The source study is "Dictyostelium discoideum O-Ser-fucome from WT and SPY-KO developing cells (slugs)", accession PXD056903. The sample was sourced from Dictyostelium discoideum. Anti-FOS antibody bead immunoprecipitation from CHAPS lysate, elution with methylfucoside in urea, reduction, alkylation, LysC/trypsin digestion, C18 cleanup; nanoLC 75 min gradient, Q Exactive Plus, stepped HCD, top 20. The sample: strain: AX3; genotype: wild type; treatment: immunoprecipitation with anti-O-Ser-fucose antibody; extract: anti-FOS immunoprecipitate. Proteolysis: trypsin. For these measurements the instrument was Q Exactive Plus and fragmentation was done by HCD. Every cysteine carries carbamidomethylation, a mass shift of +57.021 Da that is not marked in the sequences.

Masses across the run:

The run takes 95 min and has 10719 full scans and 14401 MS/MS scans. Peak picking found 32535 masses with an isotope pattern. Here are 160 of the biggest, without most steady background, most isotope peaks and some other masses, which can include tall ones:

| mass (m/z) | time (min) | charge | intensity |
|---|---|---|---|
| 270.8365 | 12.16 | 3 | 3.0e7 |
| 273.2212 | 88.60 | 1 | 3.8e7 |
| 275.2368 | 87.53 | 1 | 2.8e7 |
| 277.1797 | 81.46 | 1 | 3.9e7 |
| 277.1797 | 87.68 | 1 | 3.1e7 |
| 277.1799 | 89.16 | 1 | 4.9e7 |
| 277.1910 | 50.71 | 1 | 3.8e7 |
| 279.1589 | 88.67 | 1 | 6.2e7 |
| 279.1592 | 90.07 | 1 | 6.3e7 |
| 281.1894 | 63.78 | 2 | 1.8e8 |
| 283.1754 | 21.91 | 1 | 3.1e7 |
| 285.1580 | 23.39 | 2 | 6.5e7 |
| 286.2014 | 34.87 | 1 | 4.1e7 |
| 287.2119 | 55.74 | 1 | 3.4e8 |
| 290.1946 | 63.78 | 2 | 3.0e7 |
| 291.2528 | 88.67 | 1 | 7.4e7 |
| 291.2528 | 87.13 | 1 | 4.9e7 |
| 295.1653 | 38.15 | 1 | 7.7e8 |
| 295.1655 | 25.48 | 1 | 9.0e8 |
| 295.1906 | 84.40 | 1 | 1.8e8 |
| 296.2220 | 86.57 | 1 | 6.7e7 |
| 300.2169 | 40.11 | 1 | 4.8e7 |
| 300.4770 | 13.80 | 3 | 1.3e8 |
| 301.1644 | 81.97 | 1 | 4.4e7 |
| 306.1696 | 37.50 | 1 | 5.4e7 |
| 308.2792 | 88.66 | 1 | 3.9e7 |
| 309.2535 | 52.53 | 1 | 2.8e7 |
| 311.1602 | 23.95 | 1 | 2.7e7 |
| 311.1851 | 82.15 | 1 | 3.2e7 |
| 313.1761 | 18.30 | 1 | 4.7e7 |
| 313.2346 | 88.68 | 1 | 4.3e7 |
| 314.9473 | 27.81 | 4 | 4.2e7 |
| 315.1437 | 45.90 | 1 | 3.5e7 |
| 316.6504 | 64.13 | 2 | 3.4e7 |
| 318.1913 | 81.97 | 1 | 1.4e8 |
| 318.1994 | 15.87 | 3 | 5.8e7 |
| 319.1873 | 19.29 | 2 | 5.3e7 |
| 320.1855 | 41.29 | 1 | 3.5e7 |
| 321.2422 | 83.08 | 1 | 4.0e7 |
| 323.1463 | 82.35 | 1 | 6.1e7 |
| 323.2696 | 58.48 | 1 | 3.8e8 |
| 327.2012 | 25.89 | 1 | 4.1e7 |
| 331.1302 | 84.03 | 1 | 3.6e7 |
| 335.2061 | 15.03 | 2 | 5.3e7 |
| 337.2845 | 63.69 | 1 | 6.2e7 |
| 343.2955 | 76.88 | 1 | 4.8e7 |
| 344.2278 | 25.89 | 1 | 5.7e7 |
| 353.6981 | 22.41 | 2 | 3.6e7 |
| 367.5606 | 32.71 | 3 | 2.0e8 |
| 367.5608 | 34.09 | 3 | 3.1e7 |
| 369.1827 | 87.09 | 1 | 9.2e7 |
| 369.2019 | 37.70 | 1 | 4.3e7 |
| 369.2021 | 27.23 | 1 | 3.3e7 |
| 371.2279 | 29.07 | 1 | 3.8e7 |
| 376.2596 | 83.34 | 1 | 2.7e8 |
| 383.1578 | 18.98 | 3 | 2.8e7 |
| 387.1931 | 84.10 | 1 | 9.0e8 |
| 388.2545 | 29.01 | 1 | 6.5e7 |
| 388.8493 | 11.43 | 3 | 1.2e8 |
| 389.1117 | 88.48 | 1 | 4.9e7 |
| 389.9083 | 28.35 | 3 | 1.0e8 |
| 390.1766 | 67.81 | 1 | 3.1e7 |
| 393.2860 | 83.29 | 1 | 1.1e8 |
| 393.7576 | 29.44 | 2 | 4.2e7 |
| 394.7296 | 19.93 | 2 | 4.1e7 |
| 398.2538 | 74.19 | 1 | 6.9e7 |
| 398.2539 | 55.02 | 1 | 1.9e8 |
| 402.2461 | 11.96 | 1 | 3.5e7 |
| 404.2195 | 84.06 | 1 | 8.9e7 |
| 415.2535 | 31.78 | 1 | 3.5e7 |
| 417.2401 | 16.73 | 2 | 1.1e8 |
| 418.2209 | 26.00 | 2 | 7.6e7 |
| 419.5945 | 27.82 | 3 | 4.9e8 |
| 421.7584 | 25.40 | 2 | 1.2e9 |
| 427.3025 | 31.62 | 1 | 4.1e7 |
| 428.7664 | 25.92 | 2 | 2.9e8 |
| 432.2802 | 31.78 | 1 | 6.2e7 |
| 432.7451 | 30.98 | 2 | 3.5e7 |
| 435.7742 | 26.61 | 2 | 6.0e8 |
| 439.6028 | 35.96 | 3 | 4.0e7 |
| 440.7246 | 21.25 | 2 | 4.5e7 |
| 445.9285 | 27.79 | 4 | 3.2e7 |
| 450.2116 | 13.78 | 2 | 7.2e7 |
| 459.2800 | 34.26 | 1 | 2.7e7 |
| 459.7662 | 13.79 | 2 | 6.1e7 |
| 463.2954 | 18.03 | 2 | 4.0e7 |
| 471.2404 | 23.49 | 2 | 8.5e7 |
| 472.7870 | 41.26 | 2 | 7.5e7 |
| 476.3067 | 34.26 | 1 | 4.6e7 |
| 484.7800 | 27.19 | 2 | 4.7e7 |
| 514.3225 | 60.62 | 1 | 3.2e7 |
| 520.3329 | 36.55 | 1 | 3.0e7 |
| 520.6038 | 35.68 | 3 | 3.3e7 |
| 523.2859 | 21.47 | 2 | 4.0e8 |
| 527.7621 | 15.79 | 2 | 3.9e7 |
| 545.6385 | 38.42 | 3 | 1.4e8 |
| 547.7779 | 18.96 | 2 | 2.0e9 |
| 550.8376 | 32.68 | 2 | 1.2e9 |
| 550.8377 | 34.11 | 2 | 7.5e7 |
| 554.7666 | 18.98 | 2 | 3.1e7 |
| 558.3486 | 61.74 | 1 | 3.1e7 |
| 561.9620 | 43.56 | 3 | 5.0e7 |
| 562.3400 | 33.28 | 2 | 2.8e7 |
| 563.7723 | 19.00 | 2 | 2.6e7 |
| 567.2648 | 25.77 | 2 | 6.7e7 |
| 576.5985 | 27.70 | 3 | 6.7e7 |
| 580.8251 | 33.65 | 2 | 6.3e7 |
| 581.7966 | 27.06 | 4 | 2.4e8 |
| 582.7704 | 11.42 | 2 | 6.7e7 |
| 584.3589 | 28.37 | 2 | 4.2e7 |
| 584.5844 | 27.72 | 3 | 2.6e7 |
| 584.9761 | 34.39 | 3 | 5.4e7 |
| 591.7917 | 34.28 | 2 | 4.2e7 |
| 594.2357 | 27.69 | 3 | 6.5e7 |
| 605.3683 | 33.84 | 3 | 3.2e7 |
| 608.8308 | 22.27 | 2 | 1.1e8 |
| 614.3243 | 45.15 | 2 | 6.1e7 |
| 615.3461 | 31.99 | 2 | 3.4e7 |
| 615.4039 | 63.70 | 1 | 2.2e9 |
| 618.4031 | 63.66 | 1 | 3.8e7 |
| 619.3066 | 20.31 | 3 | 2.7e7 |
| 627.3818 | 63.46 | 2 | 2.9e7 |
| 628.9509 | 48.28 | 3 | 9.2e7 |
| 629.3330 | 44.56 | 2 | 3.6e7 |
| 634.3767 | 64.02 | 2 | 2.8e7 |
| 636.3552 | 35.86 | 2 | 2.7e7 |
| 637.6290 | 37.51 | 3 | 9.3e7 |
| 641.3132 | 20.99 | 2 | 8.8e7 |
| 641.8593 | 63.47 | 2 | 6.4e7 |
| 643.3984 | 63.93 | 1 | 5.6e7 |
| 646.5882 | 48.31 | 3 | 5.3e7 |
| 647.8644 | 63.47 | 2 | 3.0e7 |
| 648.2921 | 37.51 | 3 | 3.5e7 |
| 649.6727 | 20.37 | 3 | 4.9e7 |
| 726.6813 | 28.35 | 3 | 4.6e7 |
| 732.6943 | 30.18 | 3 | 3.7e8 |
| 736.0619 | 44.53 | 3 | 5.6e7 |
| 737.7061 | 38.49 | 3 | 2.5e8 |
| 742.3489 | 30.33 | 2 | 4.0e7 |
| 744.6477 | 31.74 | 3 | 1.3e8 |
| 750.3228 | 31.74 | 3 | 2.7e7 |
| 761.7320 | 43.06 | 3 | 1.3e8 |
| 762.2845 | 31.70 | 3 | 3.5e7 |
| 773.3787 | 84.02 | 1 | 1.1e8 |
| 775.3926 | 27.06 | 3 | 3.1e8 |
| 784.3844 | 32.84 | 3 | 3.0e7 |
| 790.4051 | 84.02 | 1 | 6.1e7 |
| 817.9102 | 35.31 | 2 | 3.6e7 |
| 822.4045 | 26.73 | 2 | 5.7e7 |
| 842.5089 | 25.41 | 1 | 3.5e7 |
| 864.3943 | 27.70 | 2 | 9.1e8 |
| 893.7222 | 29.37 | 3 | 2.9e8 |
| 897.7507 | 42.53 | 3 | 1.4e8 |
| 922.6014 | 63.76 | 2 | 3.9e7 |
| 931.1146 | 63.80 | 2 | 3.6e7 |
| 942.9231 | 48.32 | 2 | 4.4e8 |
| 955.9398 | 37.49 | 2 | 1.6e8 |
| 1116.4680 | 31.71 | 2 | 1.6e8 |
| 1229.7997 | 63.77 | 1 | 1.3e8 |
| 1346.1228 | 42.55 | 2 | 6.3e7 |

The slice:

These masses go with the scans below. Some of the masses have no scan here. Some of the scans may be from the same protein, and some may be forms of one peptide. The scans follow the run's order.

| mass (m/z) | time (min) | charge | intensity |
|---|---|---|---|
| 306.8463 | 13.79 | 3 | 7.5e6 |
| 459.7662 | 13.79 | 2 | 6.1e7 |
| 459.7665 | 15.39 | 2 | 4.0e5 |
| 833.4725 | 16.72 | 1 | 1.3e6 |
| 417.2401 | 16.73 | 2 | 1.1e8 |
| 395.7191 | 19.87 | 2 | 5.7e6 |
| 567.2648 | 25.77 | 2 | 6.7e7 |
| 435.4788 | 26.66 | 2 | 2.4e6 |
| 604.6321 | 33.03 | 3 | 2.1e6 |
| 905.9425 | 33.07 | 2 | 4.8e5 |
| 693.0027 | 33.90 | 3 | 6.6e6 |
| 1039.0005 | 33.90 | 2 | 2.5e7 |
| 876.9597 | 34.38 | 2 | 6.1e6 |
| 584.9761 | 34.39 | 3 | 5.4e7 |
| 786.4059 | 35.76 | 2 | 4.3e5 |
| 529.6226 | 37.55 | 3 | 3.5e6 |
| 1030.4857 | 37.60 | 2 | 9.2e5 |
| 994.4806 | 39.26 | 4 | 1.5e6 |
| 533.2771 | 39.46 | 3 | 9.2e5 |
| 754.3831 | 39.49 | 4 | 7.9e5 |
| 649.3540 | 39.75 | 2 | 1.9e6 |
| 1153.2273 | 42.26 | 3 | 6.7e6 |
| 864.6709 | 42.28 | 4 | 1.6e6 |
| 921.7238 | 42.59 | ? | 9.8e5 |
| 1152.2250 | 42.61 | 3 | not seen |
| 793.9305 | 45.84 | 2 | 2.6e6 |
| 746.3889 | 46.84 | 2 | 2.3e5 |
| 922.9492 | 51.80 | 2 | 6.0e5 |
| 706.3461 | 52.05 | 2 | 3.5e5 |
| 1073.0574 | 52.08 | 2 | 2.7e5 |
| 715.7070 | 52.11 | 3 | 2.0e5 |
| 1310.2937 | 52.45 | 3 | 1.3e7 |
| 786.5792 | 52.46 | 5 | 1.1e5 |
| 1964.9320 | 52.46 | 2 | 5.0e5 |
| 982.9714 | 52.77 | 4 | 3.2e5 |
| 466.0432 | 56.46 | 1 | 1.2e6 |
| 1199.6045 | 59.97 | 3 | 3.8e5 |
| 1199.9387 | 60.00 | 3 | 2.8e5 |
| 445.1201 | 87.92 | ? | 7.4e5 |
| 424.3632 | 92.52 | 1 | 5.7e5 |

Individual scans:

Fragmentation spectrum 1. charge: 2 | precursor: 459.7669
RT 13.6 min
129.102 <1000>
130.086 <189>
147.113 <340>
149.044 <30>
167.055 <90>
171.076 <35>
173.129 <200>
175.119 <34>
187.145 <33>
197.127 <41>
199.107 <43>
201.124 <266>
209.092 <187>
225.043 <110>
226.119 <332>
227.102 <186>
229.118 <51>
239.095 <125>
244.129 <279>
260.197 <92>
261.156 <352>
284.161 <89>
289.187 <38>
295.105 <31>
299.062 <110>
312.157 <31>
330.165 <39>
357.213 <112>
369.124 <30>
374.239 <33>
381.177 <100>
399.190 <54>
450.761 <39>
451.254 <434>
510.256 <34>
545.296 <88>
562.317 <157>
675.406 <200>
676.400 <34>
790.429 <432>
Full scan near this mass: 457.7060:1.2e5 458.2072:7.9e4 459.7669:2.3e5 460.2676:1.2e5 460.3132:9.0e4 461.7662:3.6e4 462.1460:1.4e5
Proposed peptide: KDITSINK - near certain
Explained peaks: y1 147.113 | y2 261.156 | y3 374.239 | y5 562.317 | y6 675.406 | y7 790.429 | b2 244.129 | b3 357.213 | b5 545.296 | y1-18 129.102 | y1-17 130.086 | b2-18 226.119 | b2-17 227.102 | precursor-18(2+) 450.761 | precursor-17(2+) 451.254 | internal SI-28 173.129 | internal SI 201.124 | internal DI 229.118 | internal DIT-18 312.157 | internal DIT 330.165

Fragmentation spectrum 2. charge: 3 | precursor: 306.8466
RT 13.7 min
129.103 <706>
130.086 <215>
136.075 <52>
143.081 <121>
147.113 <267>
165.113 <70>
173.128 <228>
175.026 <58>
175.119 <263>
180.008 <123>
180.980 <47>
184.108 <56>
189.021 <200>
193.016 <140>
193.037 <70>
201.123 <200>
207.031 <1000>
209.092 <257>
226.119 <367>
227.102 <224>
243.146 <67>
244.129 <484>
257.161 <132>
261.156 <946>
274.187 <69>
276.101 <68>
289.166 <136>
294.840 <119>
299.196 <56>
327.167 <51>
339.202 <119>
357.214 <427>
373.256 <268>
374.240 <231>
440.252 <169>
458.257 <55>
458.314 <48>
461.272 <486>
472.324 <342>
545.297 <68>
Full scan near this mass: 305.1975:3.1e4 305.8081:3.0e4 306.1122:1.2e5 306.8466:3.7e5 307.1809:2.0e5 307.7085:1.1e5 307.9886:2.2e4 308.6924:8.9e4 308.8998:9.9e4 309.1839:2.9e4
The same neutral mass as scan 1, at another charge and at about the same time. Recurring here: scan 1's b2, b3, b5, y1, y2 and y3.
Proposed peptide: KDITSINK - near certain
Explained peaks: y1 147.113 | y2 261.156 | y3 374.240 | y4 461.272 | b2 244.129 | b3 357.214 | b4 458.257 | b5 545.297 | y1-18 129.103 | y1-17 130.086 | y2-18 243.146 | b2-18 226.119 | b2-17 227.102 | b3-18 339.202 | b4-18 440.252 | internal SI-28 173.128 | internal SI 201.123

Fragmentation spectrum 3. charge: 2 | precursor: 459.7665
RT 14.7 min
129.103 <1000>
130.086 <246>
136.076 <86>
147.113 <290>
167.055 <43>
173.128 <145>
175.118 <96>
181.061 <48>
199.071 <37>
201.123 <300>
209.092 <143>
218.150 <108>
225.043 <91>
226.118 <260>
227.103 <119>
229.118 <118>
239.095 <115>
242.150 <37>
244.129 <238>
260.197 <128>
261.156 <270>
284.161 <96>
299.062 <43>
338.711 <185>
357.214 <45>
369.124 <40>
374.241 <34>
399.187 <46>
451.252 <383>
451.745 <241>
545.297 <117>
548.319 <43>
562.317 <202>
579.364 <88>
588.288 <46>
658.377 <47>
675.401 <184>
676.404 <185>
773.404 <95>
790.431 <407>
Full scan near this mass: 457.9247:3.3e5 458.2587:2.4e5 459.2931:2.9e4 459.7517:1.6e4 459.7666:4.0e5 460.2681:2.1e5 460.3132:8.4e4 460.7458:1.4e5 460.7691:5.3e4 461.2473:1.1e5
Same neutral mass as scan 2, in a different charge state. Shared peaks include scan 2's b2, b3, b5, y1, y2 and y3.
Proposed peptide: KDITSINK - near certain
Explained peaks: y1 147.113 | y2 261.156 | y3 374.241 | y5 562.317 | y6 675.401 | y7 790.431 | b2 244.129 | b3 357.214 | b5 545.297 | b6 658.377 | y1-18 129.103 | y1-17 130.086 | y7-17 773.404 | b2-18 226.118 | b2-17 227.103 | precursor-17(2+) 451.252 | internal SI-28 173.128 | internal SI 201.123 | internal DI 229.118

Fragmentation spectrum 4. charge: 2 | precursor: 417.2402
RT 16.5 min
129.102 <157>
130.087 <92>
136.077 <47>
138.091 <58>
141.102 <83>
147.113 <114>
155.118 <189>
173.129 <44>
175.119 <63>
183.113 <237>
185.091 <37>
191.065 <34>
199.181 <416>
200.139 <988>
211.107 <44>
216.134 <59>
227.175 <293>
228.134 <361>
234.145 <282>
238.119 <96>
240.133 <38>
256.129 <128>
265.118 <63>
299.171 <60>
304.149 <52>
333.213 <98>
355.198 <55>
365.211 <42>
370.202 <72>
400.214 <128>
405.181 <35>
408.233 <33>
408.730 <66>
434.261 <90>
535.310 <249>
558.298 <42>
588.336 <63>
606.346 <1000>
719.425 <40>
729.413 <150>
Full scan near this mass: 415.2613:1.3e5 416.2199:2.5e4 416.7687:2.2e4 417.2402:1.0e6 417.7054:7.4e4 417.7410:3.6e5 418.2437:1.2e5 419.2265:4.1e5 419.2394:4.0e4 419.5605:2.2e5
Proposed peptide: NLATTVSK - near certain
Explained peaks: y1 147.113 | y2 234.145 | y3 333.213 | y4 434.261 | y5 535.310 | y6 606.346 | y7 719.425 | b2 228.134 | b3 299.171 | y1-18 129.102 | y1-17 130.087 | y2-18 216.134 | y6-18 588.336 | b2-17 211.107 | a2 200.139 | precursor-18(2+) 408.233 | precursor-17(2+) 408.730

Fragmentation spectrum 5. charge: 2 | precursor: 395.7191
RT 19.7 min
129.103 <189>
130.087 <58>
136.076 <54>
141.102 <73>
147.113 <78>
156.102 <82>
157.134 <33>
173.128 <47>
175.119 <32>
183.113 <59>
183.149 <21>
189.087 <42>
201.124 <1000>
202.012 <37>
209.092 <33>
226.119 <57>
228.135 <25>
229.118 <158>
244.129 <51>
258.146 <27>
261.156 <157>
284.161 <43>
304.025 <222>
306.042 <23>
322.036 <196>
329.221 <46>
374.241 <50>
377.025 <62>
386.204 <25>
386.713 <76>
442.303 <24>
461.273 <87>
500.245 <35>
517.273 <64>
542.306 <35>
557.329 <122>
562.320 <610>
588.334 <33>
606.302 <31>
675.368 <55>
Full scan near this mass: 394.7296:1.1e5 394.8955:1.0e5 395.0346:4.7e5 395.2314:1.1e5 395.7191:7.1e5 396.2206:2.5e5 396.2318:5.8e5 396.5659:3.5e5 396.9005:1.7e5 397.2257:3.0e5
Relative to scan 2, this peptide measures about 128.09 Da lighter. Recurring here: scan 2's y1, y2, y3 and y4. Moved by the same mass: that scan's b3 to 229.118 (b2 here).
Proposed peptide: DITSINK - very likely
Explained peaks: y1 147.113 | y2 261.156 | y3 374.241 | y4 461.273 | y5 562.320 | b2 229.118 | y1-18 129.103 | y1-17 130.087 | y2-17 244.129 | a2 201.124 | precursor-18(2+) 386.713 | internal TS 189.087 | internal IN 228.135

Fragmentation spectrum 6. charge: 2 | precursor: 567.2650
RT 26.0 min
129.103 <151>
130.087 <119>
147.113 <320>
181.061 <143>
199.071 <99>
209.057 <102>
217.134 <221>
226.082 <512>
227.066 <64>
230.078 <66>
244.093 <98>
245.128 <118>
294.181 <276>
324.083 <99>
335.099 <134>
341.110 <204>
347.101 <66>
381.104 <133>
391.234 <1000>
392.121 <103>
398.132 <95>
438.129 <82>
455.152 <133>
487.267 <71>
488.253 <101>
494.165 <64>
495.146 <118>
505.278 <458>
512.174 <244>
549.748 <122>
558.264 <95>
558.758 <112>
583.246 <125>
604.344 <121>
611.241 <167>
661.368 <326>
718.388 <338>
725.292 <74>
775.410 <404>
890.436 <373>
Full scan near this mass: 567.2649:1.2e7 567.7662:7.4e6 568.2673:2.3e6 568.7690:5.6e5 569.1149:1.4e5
Proposed peptide: ENDGGGVNPFK - near certain
Explained peaks: y1 147.113 | y2 294.181 | y3 391.234 | y4 505.278 | y5 604.344 | y6 661.368 | y7 718.388 | y8 775.410 | y9 890.436 | b2 244.093 | y1-18 129.103 | y1-17 130.087 | y4-18 487.267 | y4-17 488.253 | b2-18 226.082 | b2-17 227.066 | b3-18 341.110 | b4-18 398.132 | b5-18 455.152 | b6-18 512.174 | b7-18 611.241 | b8-18 725.292 | precursor-18(2+) 558.264 | internal PF-28 217.134 | internal ND 230.078 | internal PF 245.128

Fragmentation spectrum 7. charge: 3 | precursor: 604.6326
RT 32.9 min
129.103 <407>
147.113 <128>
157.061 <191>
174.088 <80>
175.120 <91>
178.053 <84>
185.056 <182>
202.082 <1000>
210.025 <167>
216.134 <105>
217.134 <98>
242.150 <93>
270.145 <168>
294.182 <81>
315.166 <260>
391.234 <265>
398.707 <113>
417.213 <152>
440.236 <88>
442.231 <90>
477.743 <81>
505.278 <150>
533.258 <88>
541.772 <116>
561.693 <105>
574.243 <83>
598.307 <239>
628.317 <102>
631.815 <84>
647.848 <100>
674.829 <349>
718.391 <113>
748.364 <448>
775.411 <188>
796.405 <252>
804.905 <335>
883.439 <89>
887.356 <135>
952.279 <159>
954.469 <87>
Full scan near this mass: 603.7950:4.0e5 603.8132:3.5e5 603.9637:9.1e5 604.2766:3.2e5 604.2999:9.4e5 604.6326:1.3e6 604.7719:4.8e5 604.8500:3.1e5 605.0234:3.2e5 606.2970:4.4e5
Proposed peptide: SNLFSKENDGGGVNPFK picked at isotope +2 - near certain
Explained peaks: y1 147.113 | y2 294.182 | y3 391.234 | y4 505.278 | y7 718.391 | y8 775.411 | y13(2+) 674.829 | y14(2+) 748.364 | y15(2+) 804.905 | b2 202.082 | b3 315.166 | y1-18 129.103 | b2-17 185.056 | a2 174.088 | internal SK 216.134

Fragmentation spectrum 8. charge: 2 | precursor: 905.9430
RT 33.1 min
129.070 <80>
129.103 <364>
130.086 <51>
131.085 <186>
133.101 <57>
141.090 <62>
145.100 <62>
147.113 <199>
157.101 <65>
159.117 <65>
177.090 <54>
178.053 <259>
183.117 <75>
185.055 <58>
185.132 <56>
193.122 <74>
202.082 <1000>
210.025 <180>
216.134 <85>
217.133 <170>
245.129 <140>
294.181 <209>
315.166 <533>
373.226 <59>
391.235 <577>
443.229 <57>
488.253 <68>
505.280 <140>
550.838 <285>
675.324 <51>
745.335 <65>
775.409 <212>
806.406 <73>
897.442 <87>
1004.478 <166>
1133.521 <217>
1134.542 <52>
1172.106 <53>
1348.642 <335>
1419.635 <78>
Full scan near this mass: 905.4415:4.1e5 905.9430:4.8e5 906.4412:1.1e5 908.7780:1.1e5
Proposed peptide: SNLFSKENDGGGVNPFK picked at isotope +1 - near certain
Explained peaks: y1 147.113 | y2 294.181 | y3 391.235 | y4 505.280 | y8 775.409 | y10 1004.478 | y11 1133.521 | y13 1348.642 | b2 202.082 | b3 315.166 | b7 806.406 | y1-18 129.103 | y1-17 130.086 | y3-18 373.226 | y4-17 488.253 | b2-17 185.055 | internal SK 216.134 | internal PF-28 217.133 | internal PF 245.129

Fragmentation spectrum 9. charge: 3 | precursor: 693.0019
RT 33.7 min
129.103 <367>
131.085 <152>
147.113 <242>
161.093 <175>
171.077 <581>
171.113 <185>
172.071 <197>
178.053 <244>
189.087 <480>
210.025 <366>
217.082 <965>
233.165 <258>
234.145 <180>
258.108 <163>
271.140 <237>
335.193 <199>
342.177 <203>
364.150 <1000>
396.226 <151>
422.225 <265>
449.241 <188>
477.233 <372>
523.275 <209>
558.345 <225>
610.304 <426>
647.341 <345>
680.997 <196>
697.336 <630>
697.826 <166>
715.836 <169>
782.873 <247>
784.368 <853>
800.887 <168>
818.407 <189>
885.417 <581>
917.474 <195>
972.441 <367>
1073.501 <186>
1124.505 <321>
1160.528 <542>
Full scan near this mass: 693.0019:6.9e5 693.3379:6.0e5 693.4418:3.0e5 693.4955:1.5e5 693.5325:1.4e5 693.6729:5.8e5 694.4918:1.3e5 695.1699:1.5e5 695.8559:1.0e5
Proposed peptide: TDFIGINGVSTSTSSSTSTSK - near certain
Explained peaks: y1 147.113 | y2 234.145 | y3 335.193 | y4 422.225 | y5 523.275 | y6 610.304 | y7 697.336 | y8 784.368 | y9 885.417 | y10 972.441 | y11 1073.501 | y12 1160.528 | y15(2+) 715.836 | y17(2+) 800.887 | b2 217.082 | b3 364.150 | b4 477.233 | b6 647.341 | b8 818.407 | b9 917.474 | y1-18 129.103 | a2 189.087 | a4 449.241 | internal IG 171.113 | internal NG 172.071 | internal NGV 271.140 | internal GING 342.177

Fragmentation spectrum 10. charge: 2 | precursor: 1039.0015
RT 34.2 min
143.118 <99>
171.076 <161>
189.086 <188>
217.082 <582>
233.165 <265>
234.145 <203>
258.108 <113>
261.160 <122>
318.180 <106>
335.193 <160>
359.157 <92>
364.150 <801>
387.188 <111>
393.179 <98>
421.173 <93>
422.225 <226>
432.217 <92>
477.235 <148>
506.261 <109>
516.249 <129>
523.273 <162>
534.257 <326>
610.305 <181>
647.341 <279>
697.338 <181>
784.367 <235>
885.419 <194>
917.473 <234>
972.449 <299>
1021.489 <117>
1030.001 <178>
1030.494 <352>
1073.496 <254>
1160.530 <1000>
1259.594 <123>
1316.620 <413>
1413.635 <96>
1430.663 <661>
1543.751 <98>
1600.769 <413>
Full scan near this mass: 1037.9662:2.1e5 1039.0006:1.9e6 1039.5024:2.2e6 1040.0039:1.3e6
Same neutral mass as scan 9, at another charge and at about the same time. Shared peaks include that scan's y5, y6, y7, y8, y9, y10, y11 and y12.
Proposed peptide: TDFIGINGVSTSTSSSTSTSK - near certain
Explained peaks: y2 234.145 | y3 335.193 | y4 422.225 | y5 523.273 | y6 610.305 | y7 697.338 | y8 784.367 | y9 885.419 | y10 972.449 | y11 1073.496 | y12 1160.530 | y13 1259.594 | y14 1316.620 | y15 1430.663 | y16 1543.751 | y17 1600.769 | b2 217.082 | b3 364.150 | b4 477.235 | b5 534.257 | b6 647.341 | b9 917.473 | y15-17 1413.635 | b5-18 516.249 | a2 189.086 | a5 506.261 | precursor-18(2+) 1030.001 | precursor-17(2+) 1030.494 | internal FI-28 233.165 | internal FI 261.160 | internal FIG 318.180

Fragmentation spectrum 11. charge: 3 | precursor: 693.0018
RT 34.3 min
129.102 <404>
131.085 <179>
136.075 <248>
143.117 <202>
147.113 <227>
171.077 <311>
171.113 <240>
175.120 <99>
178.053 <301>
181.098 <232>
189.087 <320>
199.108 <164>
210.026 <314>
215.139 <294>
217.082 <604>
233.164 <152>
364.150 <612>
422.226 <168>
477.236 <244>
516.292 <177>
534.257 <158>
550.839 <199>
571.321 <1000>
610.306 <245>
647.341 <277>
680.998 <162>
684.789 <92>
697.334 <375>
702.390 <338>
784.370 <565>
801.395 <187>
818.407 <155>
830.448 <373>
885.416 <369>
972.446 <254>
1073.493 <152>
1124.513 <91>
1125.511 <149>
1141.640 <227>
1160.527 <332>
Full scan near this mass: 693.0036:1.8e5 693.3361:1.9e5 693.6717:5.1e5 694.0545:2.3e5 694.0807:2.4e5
Same precursor as scan 9. The peaks in common include that scan's y4, y6, y7, y8, y9, y10, y11 and y12.
Proposed peptide: TDFIGINGVSTSTSSSTSTSK - near certain
Explained peaks: y1 147.113 | y4 422.226 | y6 610.306 | y7 697.334 | y8 784.370 | y9 885.416 | y10 972.446 | y11 1073.493 | y12 1160.527 | b2 217.082 | b3 364.150 | b4 477.236 | b5 534.257 | b6 647.341 | b8 818.407 | y1-18 129.102 | a2 189.087 | internal IG-28 143.117 | internal IG 171.113

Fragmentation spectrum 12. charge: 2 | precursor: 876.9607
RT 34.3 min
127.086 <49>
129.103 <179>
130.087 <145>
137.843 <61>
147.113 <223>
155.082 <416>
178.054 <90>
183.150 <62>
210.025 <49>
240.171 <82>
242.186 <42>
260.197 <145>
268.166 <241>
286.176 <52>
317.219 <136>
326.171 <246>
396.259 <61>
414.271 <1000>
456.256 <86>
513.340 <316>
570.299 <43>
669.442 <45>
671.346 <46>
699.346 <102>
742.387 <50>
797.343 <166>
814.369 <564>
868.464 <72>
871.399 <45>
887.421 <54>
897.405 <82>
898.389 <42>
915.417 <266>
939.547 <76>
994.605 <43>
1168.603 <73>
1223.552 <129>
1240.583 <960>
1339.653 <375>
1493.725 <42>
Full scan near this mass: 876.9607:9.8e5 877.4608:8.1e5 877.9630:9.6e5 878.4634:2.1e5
Proposed peptide: RGLENEDTPLDVPGLK - near certain
Explained peaks: y1 147.113 | y2 260.197 | y3 317.219 | y4 414.271 | y5 513.340 | y9 939.547 | b4 456.256 | b5 570.299 | b6 699.346 | b7 814.369 | b8 915.417 | b11 1240.583 | b12 1339.653 | b14 1493.725 | y1-18 129.103 | y1-17 130.087 | y2-18 242.186 | y4-18 396.259 | b7-17 797.343 | b8-18 897.405 | b8-17 898.389 | b11-17 1223.552 | a6 671.346 | a8 887.421 | internal PG-28 127.086 | internal PG 155.082 | internal PGL 268.166 | internal PLD 326.171

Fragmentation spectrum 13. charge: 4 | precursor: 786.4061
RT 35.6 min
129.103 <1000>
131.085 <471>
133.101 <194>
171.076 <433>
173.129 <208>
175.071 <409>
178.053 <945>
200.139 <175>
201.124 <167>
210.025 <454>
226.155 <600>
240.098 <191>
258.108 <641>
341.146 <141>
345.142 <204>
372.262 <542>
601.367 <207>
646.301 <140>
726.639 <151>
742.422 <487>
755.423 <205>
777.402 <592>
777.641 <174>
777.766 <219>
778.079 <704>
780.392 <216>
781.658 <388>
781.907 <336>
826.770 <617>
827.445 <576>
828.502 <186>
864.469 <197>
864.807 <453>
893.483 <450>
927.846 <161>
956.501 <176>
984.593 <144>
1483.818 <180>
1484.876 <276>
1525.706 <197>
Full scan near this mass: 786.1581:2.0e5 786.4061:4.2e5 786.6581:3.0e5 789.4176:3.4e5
Proposed peptide: SSTSTSLFGSSNTTTAKPPASFGVNLSAAPKK picked at isotope +1 - very likely
Explained peaks: y3 372.262 | y6 601.367 | y6(3+) 201.124 | y8 828.502 | y10 984.593 | y15 1483.818 | y15(2+) 742.422 | y25(3+) 826.770 | y26(3+) 864.469 | y27(3+) 893.483 | b2 175.071 | y1-18 129.103 | b3-18 258.108 | b4-18 345.142 | b7-18 646.301 | precursor-18(4+) 781.658 | precursor-17(4+) 781.907 | y26(3+) 13C 864.807

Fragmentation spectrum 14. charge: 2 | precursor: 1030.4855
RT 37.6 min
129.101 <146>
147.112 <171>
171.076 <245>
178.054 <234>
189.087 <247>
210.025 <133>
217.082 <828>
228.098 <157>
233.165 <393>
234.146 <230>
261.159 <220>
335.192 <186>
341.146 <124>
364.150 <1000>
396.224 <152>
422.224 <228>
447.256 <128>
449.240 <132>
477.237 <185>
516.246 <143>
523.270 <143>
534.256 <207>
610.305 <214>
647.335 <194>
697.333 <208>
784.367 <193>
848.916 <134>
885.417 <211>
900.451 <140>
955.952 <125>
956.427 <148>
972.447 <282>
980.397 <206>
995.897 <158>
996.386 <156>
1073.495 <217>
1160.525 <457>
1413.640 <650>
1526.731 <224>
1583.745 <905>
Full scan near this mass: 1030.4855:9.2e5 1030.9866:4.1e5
Relative to scan 11, the neutral mass is about 17.03 Da lighter. Recurring here: scan 11's y4, y6, y7, y8, y9, y10, y11 and y12.
Proposed peptide: TDFIGIN(-17.03)GVSTSTSSSTSTSK - likely
Explained peaks: y1 147.112 | y2 234.146 | y3 335.192 | y4 422.224 | y5 523.270 | y6 610.305 | y7 697.333 | y8 784.367 | y9 885.417 | y10 972.447 | y11 1073.495 | y12 1160.525 | y15 1413.640 | y16 1526.731 | y17 1583.745 | y18(2+) 848.916 | b2 217.082 | b3 364.150 | b4 477.237 | b5 534.256 | b6 647.335 | b9 900.451 | y1-18 129.101 | b5-18 516.246 | a2 189.087 | a4 449.240 | internal FI-28 233.165 | internal FI 261.159 | internal N(-17.03)GVS 341.146

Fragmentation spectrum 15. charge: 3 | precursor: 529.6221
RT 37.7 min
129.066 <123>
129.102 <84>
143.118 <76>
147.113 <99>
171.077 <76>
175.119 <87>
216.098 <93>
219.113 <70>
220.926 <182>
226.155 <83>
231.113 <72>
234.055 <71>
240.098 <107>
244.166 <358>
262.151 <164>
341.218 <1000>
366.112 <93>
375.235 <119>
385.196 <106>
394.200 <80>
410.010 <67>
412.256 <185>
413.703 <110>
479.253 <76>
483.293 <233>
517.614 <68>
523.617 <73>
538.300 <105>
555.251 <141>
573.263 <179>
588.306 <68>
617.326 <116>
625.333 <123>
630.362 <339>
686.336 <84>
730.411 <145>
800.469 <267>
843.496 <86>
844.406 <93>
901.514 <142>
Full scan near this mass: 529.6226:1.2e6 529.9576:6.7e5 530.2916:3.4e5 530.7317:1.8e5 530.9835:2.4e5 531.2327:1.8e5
Proposed peptide: QQSTQLTGLFAAPPK - near certain
Explained peaks: y1 147.113 | y2 244.166 | y3 341.218 | y4 412.256 | y5 483.293 | y6 630.362 | y8 800.469 | y9 901.514 | b5 573.263 | y1-18 129.102 | y2-18 226.155 | b2-17 240.098 | b5-18 555.251 | precursor-18(3+) 523.617 | internal QS 216.098 | internal FA 219.113

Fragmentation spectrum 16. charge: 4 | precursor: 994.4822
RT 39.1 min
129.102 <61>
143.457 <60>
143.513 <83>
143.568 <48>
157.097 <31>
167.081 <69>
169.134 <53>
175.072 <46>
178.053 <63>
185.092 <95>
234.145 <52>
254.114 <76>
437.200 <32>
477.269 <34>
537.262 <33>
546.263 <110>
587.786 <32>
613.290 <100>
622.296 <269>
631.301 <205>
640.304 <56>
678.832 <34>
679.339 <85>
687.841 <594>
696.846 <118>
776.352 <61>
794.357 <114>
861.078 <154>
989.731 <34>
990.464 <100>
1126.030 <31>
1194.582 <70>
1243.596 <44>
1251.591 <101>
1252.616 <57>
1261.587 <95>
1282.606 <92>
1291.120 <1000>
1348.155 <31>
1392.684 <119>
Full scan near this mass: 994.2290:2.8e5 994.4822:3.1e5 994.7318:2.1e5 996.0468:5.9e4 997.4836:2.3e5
Proposed peptide: SSTDKSTSPVTTSIPSFTSSSTSTSLFGPTTTTTDKDSK picked at isotope +2 - very likely
Explained peaks: y2 234.145 | y4 477.269 | y11 1194.582 | y12 1251.591 | y25(2+) 1291.120 | y25(3+) 861.078 | b2 175.072 | b8 794.357 | b10 990.464 | b11(2+) 546.263 | b13(2+) 640.304 | b14 1392.684 | b14(2+) 696.846 | y1-18 129.102 | y25-17(2+) 1282.606 | b8-18 776.352 | b9-18(2+) 437.200 | b11-18(2+) 537.262 | b12-18(2+) 587.786 | b13-18 1261.587 | b13-18(2+) 631.301 | b14-18(2+) 687.841 | precursor-17(4+) 989.731 | internal SP-28 157.097 | internal SP-18 167.081 | internal SP 185.092

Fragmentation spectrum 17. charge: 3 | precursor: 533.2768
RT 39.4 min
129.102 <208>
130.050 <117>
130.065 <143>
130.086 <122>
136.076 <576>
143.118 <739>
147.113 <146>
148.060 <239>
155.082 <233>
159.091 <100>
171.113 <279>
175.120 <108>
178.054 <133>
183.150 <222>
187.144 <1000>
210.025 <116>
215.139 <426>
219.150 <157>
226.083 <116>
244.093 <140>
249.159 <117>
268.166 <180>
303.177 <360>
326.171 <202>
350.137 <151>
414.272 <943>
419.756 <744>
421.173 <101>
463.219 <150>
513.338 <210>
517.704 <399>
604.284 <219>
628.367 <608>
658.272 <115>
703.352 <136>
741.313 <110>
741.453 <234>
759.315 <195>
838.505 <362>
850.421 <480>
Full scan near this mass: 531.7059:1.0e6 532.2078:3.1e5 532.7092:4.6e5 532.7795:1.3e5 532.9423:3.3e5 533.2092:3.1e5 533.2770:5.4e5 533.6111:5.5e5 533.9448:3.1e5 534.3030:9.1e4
Proposed peptide: GLENEDTPLDVPGLK picked at isotope +1 - near certain
Explained peaks: y1 147.113 | y4 414.272 | y5 513.338 | y6 628.367 | y7 741.453 | y8 838.505 | y8(2+) 419.756 | b2 171.113 | b6 658.272 | b7 759.315 | y1-18 129.102 | y1-17 130.086 | b7-18 741.313 | a2 143.118 | internal PG 155.082 | internal EN-18 226.083 | internal EN 244.093 | internal PGL 268.166 | internal PLD 326.171

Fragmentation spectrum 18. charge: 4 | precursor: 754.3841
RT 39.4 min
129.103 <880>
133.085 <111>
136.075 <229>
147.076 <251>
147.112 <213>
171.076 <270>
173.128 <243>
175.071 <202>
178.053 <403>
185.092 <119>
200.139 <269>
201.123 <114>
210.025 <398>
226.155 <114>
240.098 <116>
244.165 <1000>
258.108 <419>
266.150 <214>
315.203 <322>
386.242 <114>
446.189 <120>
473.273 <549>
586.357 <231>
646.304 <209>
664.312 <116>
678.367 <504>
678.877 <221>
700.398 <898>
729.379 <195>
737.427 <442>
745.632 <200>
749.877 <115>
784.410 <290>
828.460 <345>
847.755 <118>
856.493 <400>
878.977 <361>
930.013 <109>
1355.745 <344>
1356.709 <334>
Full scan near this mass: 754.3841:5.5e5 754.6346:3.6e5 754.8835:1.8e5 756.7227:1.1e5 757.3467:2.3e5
Proposed peptide: SSTSTSLFGSSNTTTAKPPASFGVNLSAAPK picked at isotope +1 - very likely
Explained peaks: y1 147.112 | y2 244.165 | y3 315.203 | y4 386.242 | y5 473.273 | y6 586.357 | y7 700.398 | y9 856.493 | y14 1355.745 | y14(2+) 678.367 | y17(2+) 828.460 | y18(2+) 878.977 | b2 175.071 | b7 664.312 | y1-18 129.103 | y2-18 226.155 | b3-18 258.108 | b5-18 446.189 | b7-18 646.304 | a2 147.076 | precursor-17(4+) 749.877 | internal SL-28 173.128 | internal AK 200.139 | internal SL 201.123 | internal PPA 266.150

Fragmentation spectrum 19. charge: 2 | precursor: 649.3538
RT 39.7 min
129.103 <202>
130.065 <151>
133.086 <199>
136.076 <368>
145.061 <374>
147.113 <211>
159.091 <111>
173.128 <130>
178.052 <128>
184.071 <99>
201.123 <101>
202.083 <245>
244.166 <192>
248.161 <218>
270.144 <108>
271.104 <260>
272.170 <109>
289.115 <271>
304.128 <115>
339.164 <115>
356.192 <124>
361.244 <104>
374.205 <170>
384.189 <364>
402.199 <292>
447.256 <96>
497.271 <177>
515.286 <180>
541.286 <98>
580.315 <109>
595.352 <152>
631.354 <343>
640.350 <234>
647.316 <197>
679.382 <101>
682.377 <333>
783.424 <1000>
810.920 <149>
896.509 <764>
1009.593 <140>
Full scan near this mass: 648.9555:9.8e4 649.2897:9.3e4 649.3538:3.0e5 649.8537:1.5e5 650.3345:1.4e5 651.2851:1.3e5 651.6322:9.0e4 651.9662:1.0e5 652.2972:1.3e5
Proposed peptide: SGGSLLTSSFLTK - near certain
Explained peaks: y1 147.113 | y2 248.161 | y3 361.244 | y6 682.377 | y7 783.424 | y8 896.509 | y9 1009.593 | b2 145.061 | b3 202.083 | b4 289.115 | b5 402.199 | b6 515.286 | y1-18 129.103 | b3-18 184.071 | b4-18 271.104 | b5-18 384.189 | b6-18 497.271 | a5 374.205 | precursor-18(2+) 640.350 | internal SL-28 173.128 | internal SL 201.123

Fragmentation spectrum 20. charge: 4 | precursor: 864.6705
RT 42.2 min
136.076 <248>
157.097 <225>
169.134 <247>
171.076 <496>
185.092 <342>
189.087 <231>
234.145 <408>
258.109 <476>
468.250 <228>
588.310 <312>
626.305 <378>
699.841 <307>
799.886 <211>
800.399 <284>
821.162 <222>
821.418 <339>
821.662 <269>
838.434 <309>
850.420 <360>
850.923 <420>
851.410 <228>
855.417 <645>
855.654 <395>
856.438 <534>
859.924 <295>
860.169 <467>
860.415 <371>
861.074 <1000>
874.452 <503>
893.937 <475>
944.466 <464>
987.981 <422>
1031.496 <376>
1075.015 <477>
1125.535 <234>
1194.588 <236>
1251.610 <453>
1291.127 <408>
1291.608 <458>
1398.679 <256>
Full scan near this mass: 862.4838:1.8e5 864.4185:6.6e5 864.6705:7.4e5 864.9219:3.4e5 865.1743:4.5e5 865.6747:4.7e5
Proposed peptide: STSPVTTSIPSFTSSSTSTSLFGPTTTTTDKDSK picked at isotope +1 - very likely
Explained peaks: y2 234.145 | y11 1194.588 | y12 1251.610 | y12(2+) 626.305 | y13 1398.679 | y13(2+) 699.841 | y16(2+) 850.420 | y17(2+) 893.937 | y18(2+) 944.466 | y19(2+) 987.981 | y20(2+) 1031.496 | y21(2+) 1075.015 | y22(2+) 1125.535 | y25(2+) 1291.127 | y25(3+) 861.074 | b2 189.087 | b9 874.452 | b2-18 171.076 | b3-18 258.109 | b9-18 856.438 | precursor-18(4+) 859.924 | precursor-17(4+) 860.169 | internal SP-28 157.097 | internal SP 185.092 | y16(2+) 13C 850.923 | precursor-17(4+) 13C 860.415

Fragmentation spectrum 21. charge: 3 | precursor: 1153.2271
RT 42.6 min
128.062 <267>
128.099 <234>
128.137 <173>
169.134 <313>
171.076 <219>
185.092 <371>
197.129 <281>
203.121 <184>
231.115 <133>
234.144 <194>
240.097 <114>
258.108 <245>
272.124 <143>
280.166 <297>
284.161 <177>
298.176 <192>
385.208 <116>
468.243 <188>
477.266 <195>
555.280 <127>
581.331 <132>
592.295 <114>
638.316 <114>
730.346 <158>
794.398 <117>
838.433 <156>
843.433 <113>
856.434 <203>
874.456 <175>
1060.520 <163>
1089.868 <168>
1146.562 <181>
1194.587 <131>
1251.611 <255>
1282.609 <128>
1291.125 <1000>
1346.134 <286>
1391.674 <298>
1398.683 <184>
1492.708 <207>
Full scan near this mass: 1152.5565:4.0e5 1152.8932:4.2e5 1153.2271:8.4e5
Proposed peptide: STSPVTTSIPSFTSSSTSTSLFGPTTTTTDKDSK picked at isotope +3 - toss-up
Explained peaks: y2 234.144 | y4 477.266 | y5 592.295 | y7 794.398 | y11 1194.587 | y12 1251.611 | y13 1398.683 | y25(2+) 1291.125 | y31(3+) 1060.520 | b9 874.456 | y25-17(2+) 1282.609 | b2-18 171.076 | b3-18 258.108 | b6-18 555.280 | b9-18 856.434 | precursor-17(3+) 1146.562 | internal PV-28 169.134 | internal SP 185.092 | internal PV 197.129 | internal PVT-18 280.166 | internal SPV 284.161 | internal PVT 298.176 | internal TSPV 385.208

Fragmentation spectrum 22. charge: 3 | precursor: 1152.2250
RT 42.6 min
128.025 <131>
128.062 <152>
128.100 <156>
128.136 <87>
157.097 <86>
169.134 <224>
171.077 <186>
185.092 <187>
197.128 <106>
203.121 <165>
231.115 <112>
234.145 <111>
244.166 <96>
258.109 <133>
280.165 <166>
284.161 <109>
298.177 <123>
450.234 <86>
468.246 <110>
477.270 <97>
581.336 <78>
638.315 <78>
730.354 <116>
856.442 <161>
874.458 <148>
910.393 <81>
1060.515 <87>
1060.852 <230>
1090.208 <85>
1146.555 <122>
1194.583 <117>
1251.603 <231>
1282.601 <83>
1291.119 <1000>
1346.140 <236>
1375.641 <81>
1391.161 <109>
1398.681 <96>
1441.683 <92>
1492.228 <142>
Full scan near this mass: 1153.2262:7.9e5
Proposed peptide: STSPVTTSIPSFTSSSTSTSLFGPTTTTTDKDSK - very likely
Explained peaks: y2 234.145 | y4 477.270 | y11 1194.583 | y12 1251.603 | y13 1398.681 | y25(2+) 1291.119 | y27(2+) 1391.161 | y28(2+) 1441.683 | y29(2+) 1492.228 | y31(3+) 1060.515 | b9 874.458 | y25-17(2+) 1282.601 | b2-18 171.077 | b3-18 258.109 | b9-18 856.442 | precursor-17(3+) 1146.555 | internal SP-28 157.097 | internal PV-28 169.134 | internal SP 185.092 | internal PV 197.128 | internal PVT-18 280.165 | internal SPV 284.161 | internal PVT 298.177 | y31(3+) 13C 1060.852

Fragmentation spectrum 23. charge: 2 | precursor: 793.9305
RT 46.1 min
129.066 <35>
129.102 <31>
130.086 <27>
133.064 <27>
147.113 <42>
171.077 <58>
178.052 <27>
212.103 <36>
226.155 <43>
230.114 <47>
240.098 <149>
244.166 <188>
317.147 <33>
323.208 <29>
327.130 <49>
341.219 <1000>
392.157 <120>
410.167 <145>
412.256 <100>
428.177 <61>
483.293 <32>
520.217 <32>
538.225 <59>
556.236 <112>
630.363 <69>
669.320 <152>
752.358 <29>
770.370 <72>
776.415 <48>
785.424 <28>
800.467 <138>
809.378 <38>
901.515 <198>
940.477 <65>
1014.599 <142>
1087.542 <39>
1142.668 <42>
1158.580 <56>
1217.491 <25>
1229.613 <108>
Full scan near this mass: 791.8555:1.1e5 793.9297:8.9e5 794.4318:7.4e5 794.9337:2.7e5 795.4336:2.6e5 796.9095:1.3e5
Same neutral mass as scan 15, in a different charge state, but 8 min later. Recurring here: scan 15's y1, y2, y3, y4, y5, y6, y8 and y9.
Proposed peptide: QQSTQLTGLFAAPPK - near certain
Explained peaks: y1 147.113 | y2 244.166 | y3 341.219 | y4 412.256 | y5 483.293 | y6 630.363 | y8 800.467 | y9 901.515 | y10 1014.599 | y11 1142.668 | y1-18 129.102 | y1-17 130.086 | y2-18 226.155 | y3-18 323.208 | b2-17 240.098 | b3-17 327.130 | b4-17 428.177 | b5-17 556.236 | b6-17 669.320 | b7-17 770.370 | b9-17 940.477 | b10-17 1087.542 | b11-17 1158.580 | b12-17 1229.613 | precursor-17(2+) 785.424 | internal TQ-18 212.103 | internal TQ 230.114 | internal QST 317.147

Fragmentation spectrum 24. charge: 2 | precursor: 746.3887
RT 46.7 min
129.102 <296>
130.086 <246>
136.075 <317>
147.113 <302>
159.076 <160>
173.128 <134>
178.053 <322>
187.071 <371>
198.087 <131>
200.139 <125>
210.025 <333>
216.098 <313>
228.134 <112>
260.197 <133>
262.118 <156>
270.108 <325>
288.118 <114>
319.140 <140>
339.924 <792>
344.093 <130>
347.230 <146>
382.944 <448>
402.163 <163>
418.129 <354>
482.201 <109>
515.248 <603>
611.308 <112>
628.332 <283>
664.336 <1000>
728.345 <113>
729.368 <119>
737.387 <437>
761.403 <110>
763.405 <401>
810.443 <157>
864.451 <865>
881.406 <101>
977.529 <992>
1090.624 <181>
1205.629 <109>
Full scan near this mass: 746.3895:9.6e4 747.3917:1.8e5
Proposed peptide: DATNLLTVGEMSLK - near certain
Explained peaks: y1 147.113 | y2 260.197 | y3 347.230 | y6 664.336 | y7 763.405 | y8 864.451 | y9 977.529 | y10 1090.624 | b2 187.071 | b3 288.118 | b4 402.163 | b5 515.248 | b6 628.332 | b7 729.368 | y1-18 129.102 | y1-17 130.086 | b3-18 270.108 | b6-17 611.308 | b8-18 810.443 | a2 159.076 | precursor-18(2+) 737.387 | internal TN-18 198.087 | internal NL-28 200.139 | internal TN 216.098 | internal NL 228.134

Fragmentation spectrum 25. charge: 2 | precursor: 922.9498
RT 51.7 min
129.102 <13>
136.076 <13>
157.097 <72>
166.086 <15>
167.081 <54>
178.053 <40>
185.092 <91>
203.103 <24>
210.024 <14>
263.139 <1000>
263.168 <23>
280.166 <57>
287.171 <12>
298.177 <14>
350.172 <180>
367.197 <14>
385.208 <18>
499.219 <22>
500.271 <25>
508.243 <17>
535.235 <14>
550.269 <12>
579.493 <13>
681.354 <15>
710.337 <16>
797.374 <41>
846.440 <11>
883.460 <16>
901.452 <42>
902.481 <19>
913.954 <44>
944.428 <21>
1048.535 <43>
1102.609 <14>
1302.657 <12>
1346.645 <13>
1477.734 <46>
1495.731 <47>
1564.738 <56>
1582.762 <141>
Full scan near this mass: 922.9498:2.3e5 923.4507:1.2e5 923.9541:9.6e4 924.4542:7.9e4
Proposed peptide: TTPSLSSGGLFSTTSASPF - near certain
Explained peaks: y1 166.086 | y2 263.139 | y3 350.172 | y5 508.243 | y7 710.337 | y8 797.374 | y9 944.428 | b2 203.103 | b5 500.271 | b11 1048.535 | b16 1495.731 | b17 1582.762 | b2-18 185.092 | b10-18 883.460 | b17-18 1564.738 | precursor-18(2+) 913.954 | internal PSL-18 280.166 | internal PSL 298.177 | internal PSLS 385.208

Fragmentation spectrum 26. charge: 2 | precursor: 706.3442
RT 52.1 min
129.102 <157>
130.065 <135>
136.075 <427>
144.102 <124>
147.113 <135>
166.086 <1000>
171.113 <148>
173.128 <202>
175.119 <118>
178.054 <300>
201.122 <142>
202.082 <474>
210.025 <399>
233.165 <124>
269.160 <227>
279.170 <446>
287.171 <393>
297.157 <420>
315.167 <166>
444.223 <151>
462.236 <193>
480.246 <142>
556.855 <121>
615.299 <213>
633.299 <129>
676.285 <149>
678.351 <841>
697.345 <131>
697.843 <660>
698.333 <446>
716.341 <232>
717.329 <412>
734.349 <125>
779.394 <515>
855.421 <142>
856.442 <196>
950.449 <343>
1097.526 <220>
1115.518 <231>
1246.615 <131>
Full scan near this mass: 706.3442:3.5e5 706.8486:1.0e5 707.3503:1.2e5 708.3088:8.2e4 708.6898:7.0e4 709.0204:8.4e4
Proposed peptide: GGSLFGNTPTGGSLF - near certain
Explained peaks: y1 166.086 | y2 279.170 | y5 480.246 | y7 678.351 | y8 779.394 | y11 1097.526 | b3 202.082 | b4 315.167 | b5 462.236 | b7 633.299 | b8 734.349 | b14 1246.615 | b4-18 297.157 | b5-18 444.223 | b8-18 716.341 | b13-18 1115.518 | a4 287.171 | precursor-18(2+) 697.345 | internal SL-28 173.128 | internal SL 201.122

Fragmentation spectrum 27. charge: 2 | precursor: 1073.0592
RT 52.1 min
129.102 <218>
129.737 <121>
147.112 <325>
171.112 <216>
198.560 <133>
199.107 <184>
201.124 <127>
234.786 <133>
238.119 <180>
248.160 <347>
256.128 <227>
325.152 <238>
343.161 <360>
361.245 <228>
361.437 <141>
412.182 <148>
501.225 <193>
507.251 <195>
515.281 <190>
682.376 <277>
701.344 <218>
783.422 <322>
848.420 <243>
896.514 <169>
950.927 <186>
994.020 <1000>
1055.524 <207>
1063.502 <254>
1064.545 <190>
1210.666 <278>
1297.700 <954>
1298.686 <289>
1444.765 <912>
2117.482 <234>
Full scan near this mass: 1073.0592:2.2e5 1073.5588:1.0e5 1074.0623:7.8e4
Compared with scan 19, this peptide measures about 847.41 Da heavier. Shared peaks include that scan's y1, y2, y3, y6, y7 and y8.
Proposed peptide: SAPTGSSLFSGGSLLTSSFLTK - near certain
Explained peaks: y1 147.112 | y2 248.160 | y3 361.245 | y6 682.376 | y7 783.422 | y8 896.514 | y12 1210.666 | y13 1297.700 | y14 1444.765 | y20(2+) 994.020 | b3 256.128 | b6 501.225 | b8 701.344 | b9 848.420 | y1-18 129.102 | b3-18 238.119 | precursor-17(2+) 1064.545 | internal PT-28 171.112 | internal PT 199.107 | internal SL 201.124 | internal PTGS 343.161

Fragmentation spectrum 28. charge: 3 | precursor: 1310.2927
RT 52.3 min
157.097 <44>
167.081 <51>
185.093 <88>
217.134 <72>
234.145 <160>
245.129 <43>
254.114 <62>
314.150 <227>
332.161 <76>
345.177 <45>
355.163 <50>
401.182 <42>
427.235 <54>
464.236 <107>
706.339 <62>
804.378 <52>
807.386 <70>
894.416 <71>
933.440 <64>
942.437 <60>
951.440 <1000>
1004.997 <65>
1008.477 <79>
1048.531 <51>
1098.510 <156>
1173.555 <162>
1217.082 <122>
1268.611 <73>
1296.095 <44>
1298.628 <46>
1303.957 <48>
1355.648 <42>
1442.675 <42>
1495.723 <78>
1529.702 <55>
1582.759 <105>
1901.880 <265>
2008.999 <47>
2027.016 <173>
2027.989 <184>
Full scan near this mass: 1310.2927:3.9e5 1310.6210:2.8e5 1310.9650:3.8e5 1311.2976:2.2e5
Proposed peptide: TTPSLSSGGLFSTTSASPFSIPSSTSSSGLFGSTNQTESK picked at isotope +1 - very likely
Explained peaks: y2 234.145 | y4 464.236 | y6 706.339 | y7 807.386 | y8 894.416 | y9 951.440 | y10 1098.510 | y12 1268.611 | y13 1355.648 | y14 1442.675 | y15 1529.702 | y19 1901.880 | y23(2+) 1173.555 | y24(2+) 1217.082 | y26(2+) 1296.095 | b11 1048.531 | b16 1495.723 | b17 1582.759 | b21 2027.016 | y3-18 345.177 | y9-18 933.440 | y19-18(2+) 942.437 | b2-18 185.093 | b21-18 2008.999 | precursor-18(3+) 1303.957 | internal PF-28 217.134 | internal PF 245.129 | internal SPF-18 314.150 | internal SPF 332.161

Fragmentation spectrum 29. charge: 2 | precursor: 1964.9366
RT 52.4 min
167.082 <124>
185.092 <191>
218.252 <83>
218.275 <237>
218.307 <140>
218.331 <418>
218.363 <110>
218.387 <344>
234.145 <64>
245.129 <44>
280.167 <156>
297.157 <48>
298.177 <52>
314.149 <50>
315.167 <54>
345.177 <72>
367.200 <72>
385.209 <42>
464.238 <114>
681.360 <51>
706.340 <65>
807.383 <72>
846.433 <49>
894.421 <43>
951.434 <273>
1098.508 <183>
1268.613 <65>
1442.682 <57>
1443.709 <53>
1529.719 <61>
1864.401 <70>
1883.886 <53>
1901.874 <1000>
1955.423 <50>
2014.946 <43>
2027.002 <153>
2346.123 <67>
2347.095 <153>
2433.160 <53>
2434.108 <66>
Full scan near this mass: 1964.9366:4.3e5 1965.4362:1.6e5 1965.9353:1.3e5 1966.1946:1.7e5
Proposed peptide: TTPSLSSGGLFSTTSASPFSIPSSTSSSGLFGSTNQTESK picked at isotope +1 - very likely
Explained peaks: y2 234.145 | y4 464.238 | y6 706.340 | y7 807.383 | y8 894.421 | y9 951.434 | y10 1098.508 | y12 1268.613 | y14 1442.682 | y15 1529.719 | y19 1901.874 | y20 2014.946 | y23 2346.123 | y24 2433.160 | b21 2027.002 | y3-18 345.177 | y19-18 1883.886 | b2-18 185.092 | precursor-18(2+) 1955.423 | internal PF 245.129 | internal PSL-18 280.167 | internal PSL 298.177 | internal SGGL 315.167 | internal PSLS 385.209

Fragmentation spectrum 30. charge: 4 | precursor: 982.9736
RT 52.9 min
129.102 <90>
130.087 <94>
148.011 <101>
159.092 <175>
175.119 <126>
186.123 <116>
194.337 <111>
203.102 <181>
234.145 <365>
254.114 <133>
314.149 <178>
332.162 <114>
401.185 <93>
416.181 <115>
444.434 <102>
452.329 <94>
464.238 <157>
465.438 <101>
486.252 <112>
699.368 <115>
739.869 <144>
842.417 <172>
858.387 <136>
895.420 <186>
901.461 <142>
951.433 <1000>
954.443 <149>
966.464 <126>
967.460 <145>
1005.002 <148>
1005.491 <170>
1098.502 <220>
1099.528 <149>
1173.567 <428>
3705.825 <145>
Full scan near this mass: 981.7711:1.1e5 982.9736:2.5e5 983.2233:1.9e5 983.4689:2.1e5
Proposed peptide: TTPSLSSGGLFSTTSASPFSIPSSTSSSGLFGSTNQTESK picked at isotope +1 - toss-up
Explained peaks: y2 234.145 | y4 464.238 | y9 951.433 | y10 1098.502 | y23(2+) 1173.567 | b2 203.102 | b10 901.461 | y1-18 129.102 | y1-17 130.087 | internal SPF-18 314.149 | internal SPF 332.162

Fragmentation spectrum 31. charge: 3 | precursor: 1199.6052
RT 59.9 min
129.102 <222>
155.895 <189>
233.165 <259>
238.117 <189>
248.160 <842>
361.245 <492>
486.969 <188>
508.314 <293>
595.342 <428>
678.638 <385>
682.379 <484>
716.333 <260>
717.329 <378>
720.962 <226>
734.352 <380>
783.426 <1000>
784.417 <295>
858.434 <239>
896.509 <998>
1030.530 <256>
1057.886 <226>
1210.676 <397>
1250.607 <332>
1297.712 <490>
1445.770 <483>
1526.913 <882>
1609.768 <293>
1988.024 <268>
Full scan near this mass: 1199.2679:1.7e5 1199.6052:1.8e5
Proposed peptide: GGSLFGNTPTGGSLFGSAPTGSSLFSGGSLLTSSFLTK picked at isotope +2 - very likely
Explained peaks: y2 248.160 | y3 361.245 | y4 508.314 | y5 595.342 | y6 682.379 | y7 783.426 | y8 896.509 | y12 1210.676 | y13 1297.712 | b8 734.352 | y1-18 129.102 | b8-18 716.333 | b8-17 717.329

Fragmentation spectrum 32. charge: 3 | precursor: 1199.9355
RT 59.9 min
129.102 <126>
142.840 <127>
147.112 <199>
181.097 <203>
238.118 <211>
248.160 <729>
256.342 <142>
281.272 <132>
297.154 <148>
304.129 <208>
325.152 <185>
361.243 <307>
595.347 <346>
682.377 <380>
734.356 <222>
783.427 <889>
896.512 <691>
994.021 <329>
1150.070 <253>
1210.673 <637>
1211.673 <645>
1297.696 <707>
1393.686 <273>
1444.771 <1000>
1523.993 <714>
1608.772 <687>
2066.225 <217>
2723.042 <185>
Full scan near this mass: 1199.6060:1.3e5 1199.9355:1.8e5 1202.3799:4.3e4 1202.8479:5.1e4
Proposed peptide: GGSLFGNTPTGGSLFGSAPTGSSLFSGGSLLTSSFLTK picked at isotope +3 - very likely
Explained peaks: y1 147.112 | y2 248.160 | y3 361.243 | y5 595.347 | y6 682.377 | y7 783.427 | y8 896.512 | y12 1210.673 | y13 1297.696 | y14 1444.771 | y20(2+) 994.021 | b8 734.356 | b15 1393.686 | b18 1608.772 | y1-18 129.102 | b4-18 297.154 | y12 13C 1211.673

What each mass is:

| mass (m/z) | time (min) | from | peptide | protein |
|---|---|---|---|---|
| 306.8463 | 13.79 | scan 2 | KDITSINK | DDB_G0274915 |
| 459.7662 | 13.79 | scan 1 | KDITSINK | DDB_G0274915 |
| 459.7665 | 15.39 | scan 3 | KDITSINK | DDB_G0274915 |
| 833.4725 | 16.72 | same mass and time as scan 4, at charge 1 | NLATTVSK | DDB_G0274915 |
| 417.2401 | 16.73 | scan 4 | NLATTVSK | DDB_G0274915 |
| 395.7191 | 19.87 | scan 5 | DITSINK | DDB_G0274915 |
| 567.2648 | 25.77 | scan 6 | ENDGGGVNPFK | DDB_G0274915 |
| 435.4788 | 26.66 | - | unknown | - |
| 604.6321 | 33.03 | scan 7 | SNLFSKENDGGGVNPFK picked at isotope +2 | DDB_G0274915 |
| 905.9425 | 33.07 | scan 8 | SNLFSKENDGGGVNPFK picked at isotope +1 | DDB_G0274915 |
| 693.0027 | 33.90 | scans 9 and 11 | TDFIGINGVSTSTSSSTSTSK | DDB_G0274915 |
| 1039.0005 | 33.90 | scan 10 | TDFIGINGVSTSTSSSTSTSK | DDB_G0274915 |
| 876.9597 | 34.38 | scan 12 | RGLENEDTPLDVPGLK | DDB_G0274915 |
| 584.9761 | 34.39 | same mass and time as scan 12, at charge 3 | RGLENEDTPLDVPGLK | DDB_G0274915 |
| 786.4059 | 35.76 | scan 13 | SSTSTSLFGSSNTTTAKPPASFGVNLSAAPKK picked at isotope +1 | DDB_G0274915 |
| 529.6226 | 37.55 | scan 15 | QQSTQLTGLFAAPPK | DDB_G0274915 |
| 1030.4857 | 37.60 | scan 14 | TDFIGIN(-17.03)GVSTSTSSSTSTSK (uncertain) | DDB_G0274915, if the peptide is right |
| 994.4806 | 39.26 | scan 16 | SSTDKSTSPVTTSIPSFTSSSTSTSLFGPTTTTTDKDSK picked at isotope +2 | DDB_G0274915 |
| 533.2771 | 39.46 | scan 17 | GLENEDTPLDVPGLK picked at isotope +1 | DDB_G0274915 |
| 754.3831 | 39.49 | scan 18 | SSTSTSLFGSSNTTTAKPPASFGVNLSAAPK picked at isotope +1 | DDB_G0274915 |
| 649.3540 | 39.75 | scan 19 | SGGSLLTSSFLTK | DDB_G0274915 |
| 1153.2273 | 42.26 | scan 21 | STSPVTTSIPSFTSSSTSTSLFGPTTTTTDKDSK picked at isotope +3 (uncertain) | DDB_G0274915, if the peptide is right |
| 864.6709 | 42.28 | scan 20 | STSPVTTSIPSFTSSSTSTSLFGPTTTTTDKDSK picked at isotope +1 | DDB_G0274915 |
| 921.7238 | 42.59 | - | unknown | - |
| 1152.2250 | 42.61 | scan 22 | STSPVTTSIPSFTSSSTSTSLFGPTTTTTDKDSK | DDB_G0274915 |
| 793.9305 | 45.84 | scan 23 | QQSTQLTGLFAAPPK | DDB_G0274915 |
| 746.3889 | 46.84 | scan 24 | DATNLLTVGEMSLK | DDB_G0279527 |
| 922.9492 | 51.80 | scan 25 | TTPSLSSGGLFSTTSASPF | DDB_G0274915 |
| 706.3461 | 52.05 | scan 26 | GGSLFGNTPTGGSLF | DDB_G0274915 |
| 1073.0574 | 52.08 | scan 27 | SAPTGSSLFSGGSLLTSSFLTK | DDB_G0274915 |
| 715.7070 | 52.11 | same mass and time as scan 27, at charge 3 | SAPTGSSLFSGGSLLTSSFLTK | DDB_G0274915 |
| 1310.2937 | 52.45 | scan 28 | TTPSLSSGGLFSTTSASPFSIPSSTSSSGLFGSTNQTESK picked at isotope +1 | DDB_G0274915 |
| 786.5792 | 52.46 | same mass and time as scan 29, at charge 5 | TTPSLSSGGLFSTTSASPFSIPSSTSSSGLFGSTNQTESK picked at isotope +1 | DDB_G0274915 |
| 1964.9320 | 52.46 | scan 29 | TTPSLSSGGLFSTTSASPFSIPSSTSSSGLFGSTNQTESK picked at isotope +1 | DDB_G0274915 |
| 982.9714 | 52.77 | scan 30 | TTPSLSSGGLFSTTSASPFSIPSSTSSSGLFGSTNQTESK picked at isotope +1 (uncertain) | DDB_G0274915, if the peptide is right |
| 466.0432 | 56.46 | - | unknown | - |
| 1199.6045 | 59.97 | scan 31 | GGSLFGNTPTGGSLFGSAPTGSSLFSGGSLLTSSFLTK picked at isotope +2 | DDB_G0274915 |
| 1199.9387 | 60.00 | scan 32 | GGSLFGNTPTGGSLFGSAPTGSSLFSGGSLLTSSFLTK picked at isotope +3 | DDB_G0274915 |
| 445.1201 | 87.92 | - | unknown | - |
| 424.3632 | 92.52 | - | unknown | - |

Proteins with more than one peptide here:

- Scans 1, 2, 3, 4, 5, 6, 7, 8, 9, 10, 11, 12, 13, 15, 16, 17, 18, 19, 20, 22, 23, 25, 26, 27, 28, 29, 31 and 32: 19 peptides of Nuclear pore complex protein DDB_G0274915 (DDB_G0274915, Q555D2). These scans cover residues 624-669, 676-683, 692-707, 771-809, 857-888, 970-1022 and 1209-1248 of its 1839 residues. Scans 14, 21 and 30 may belong here too.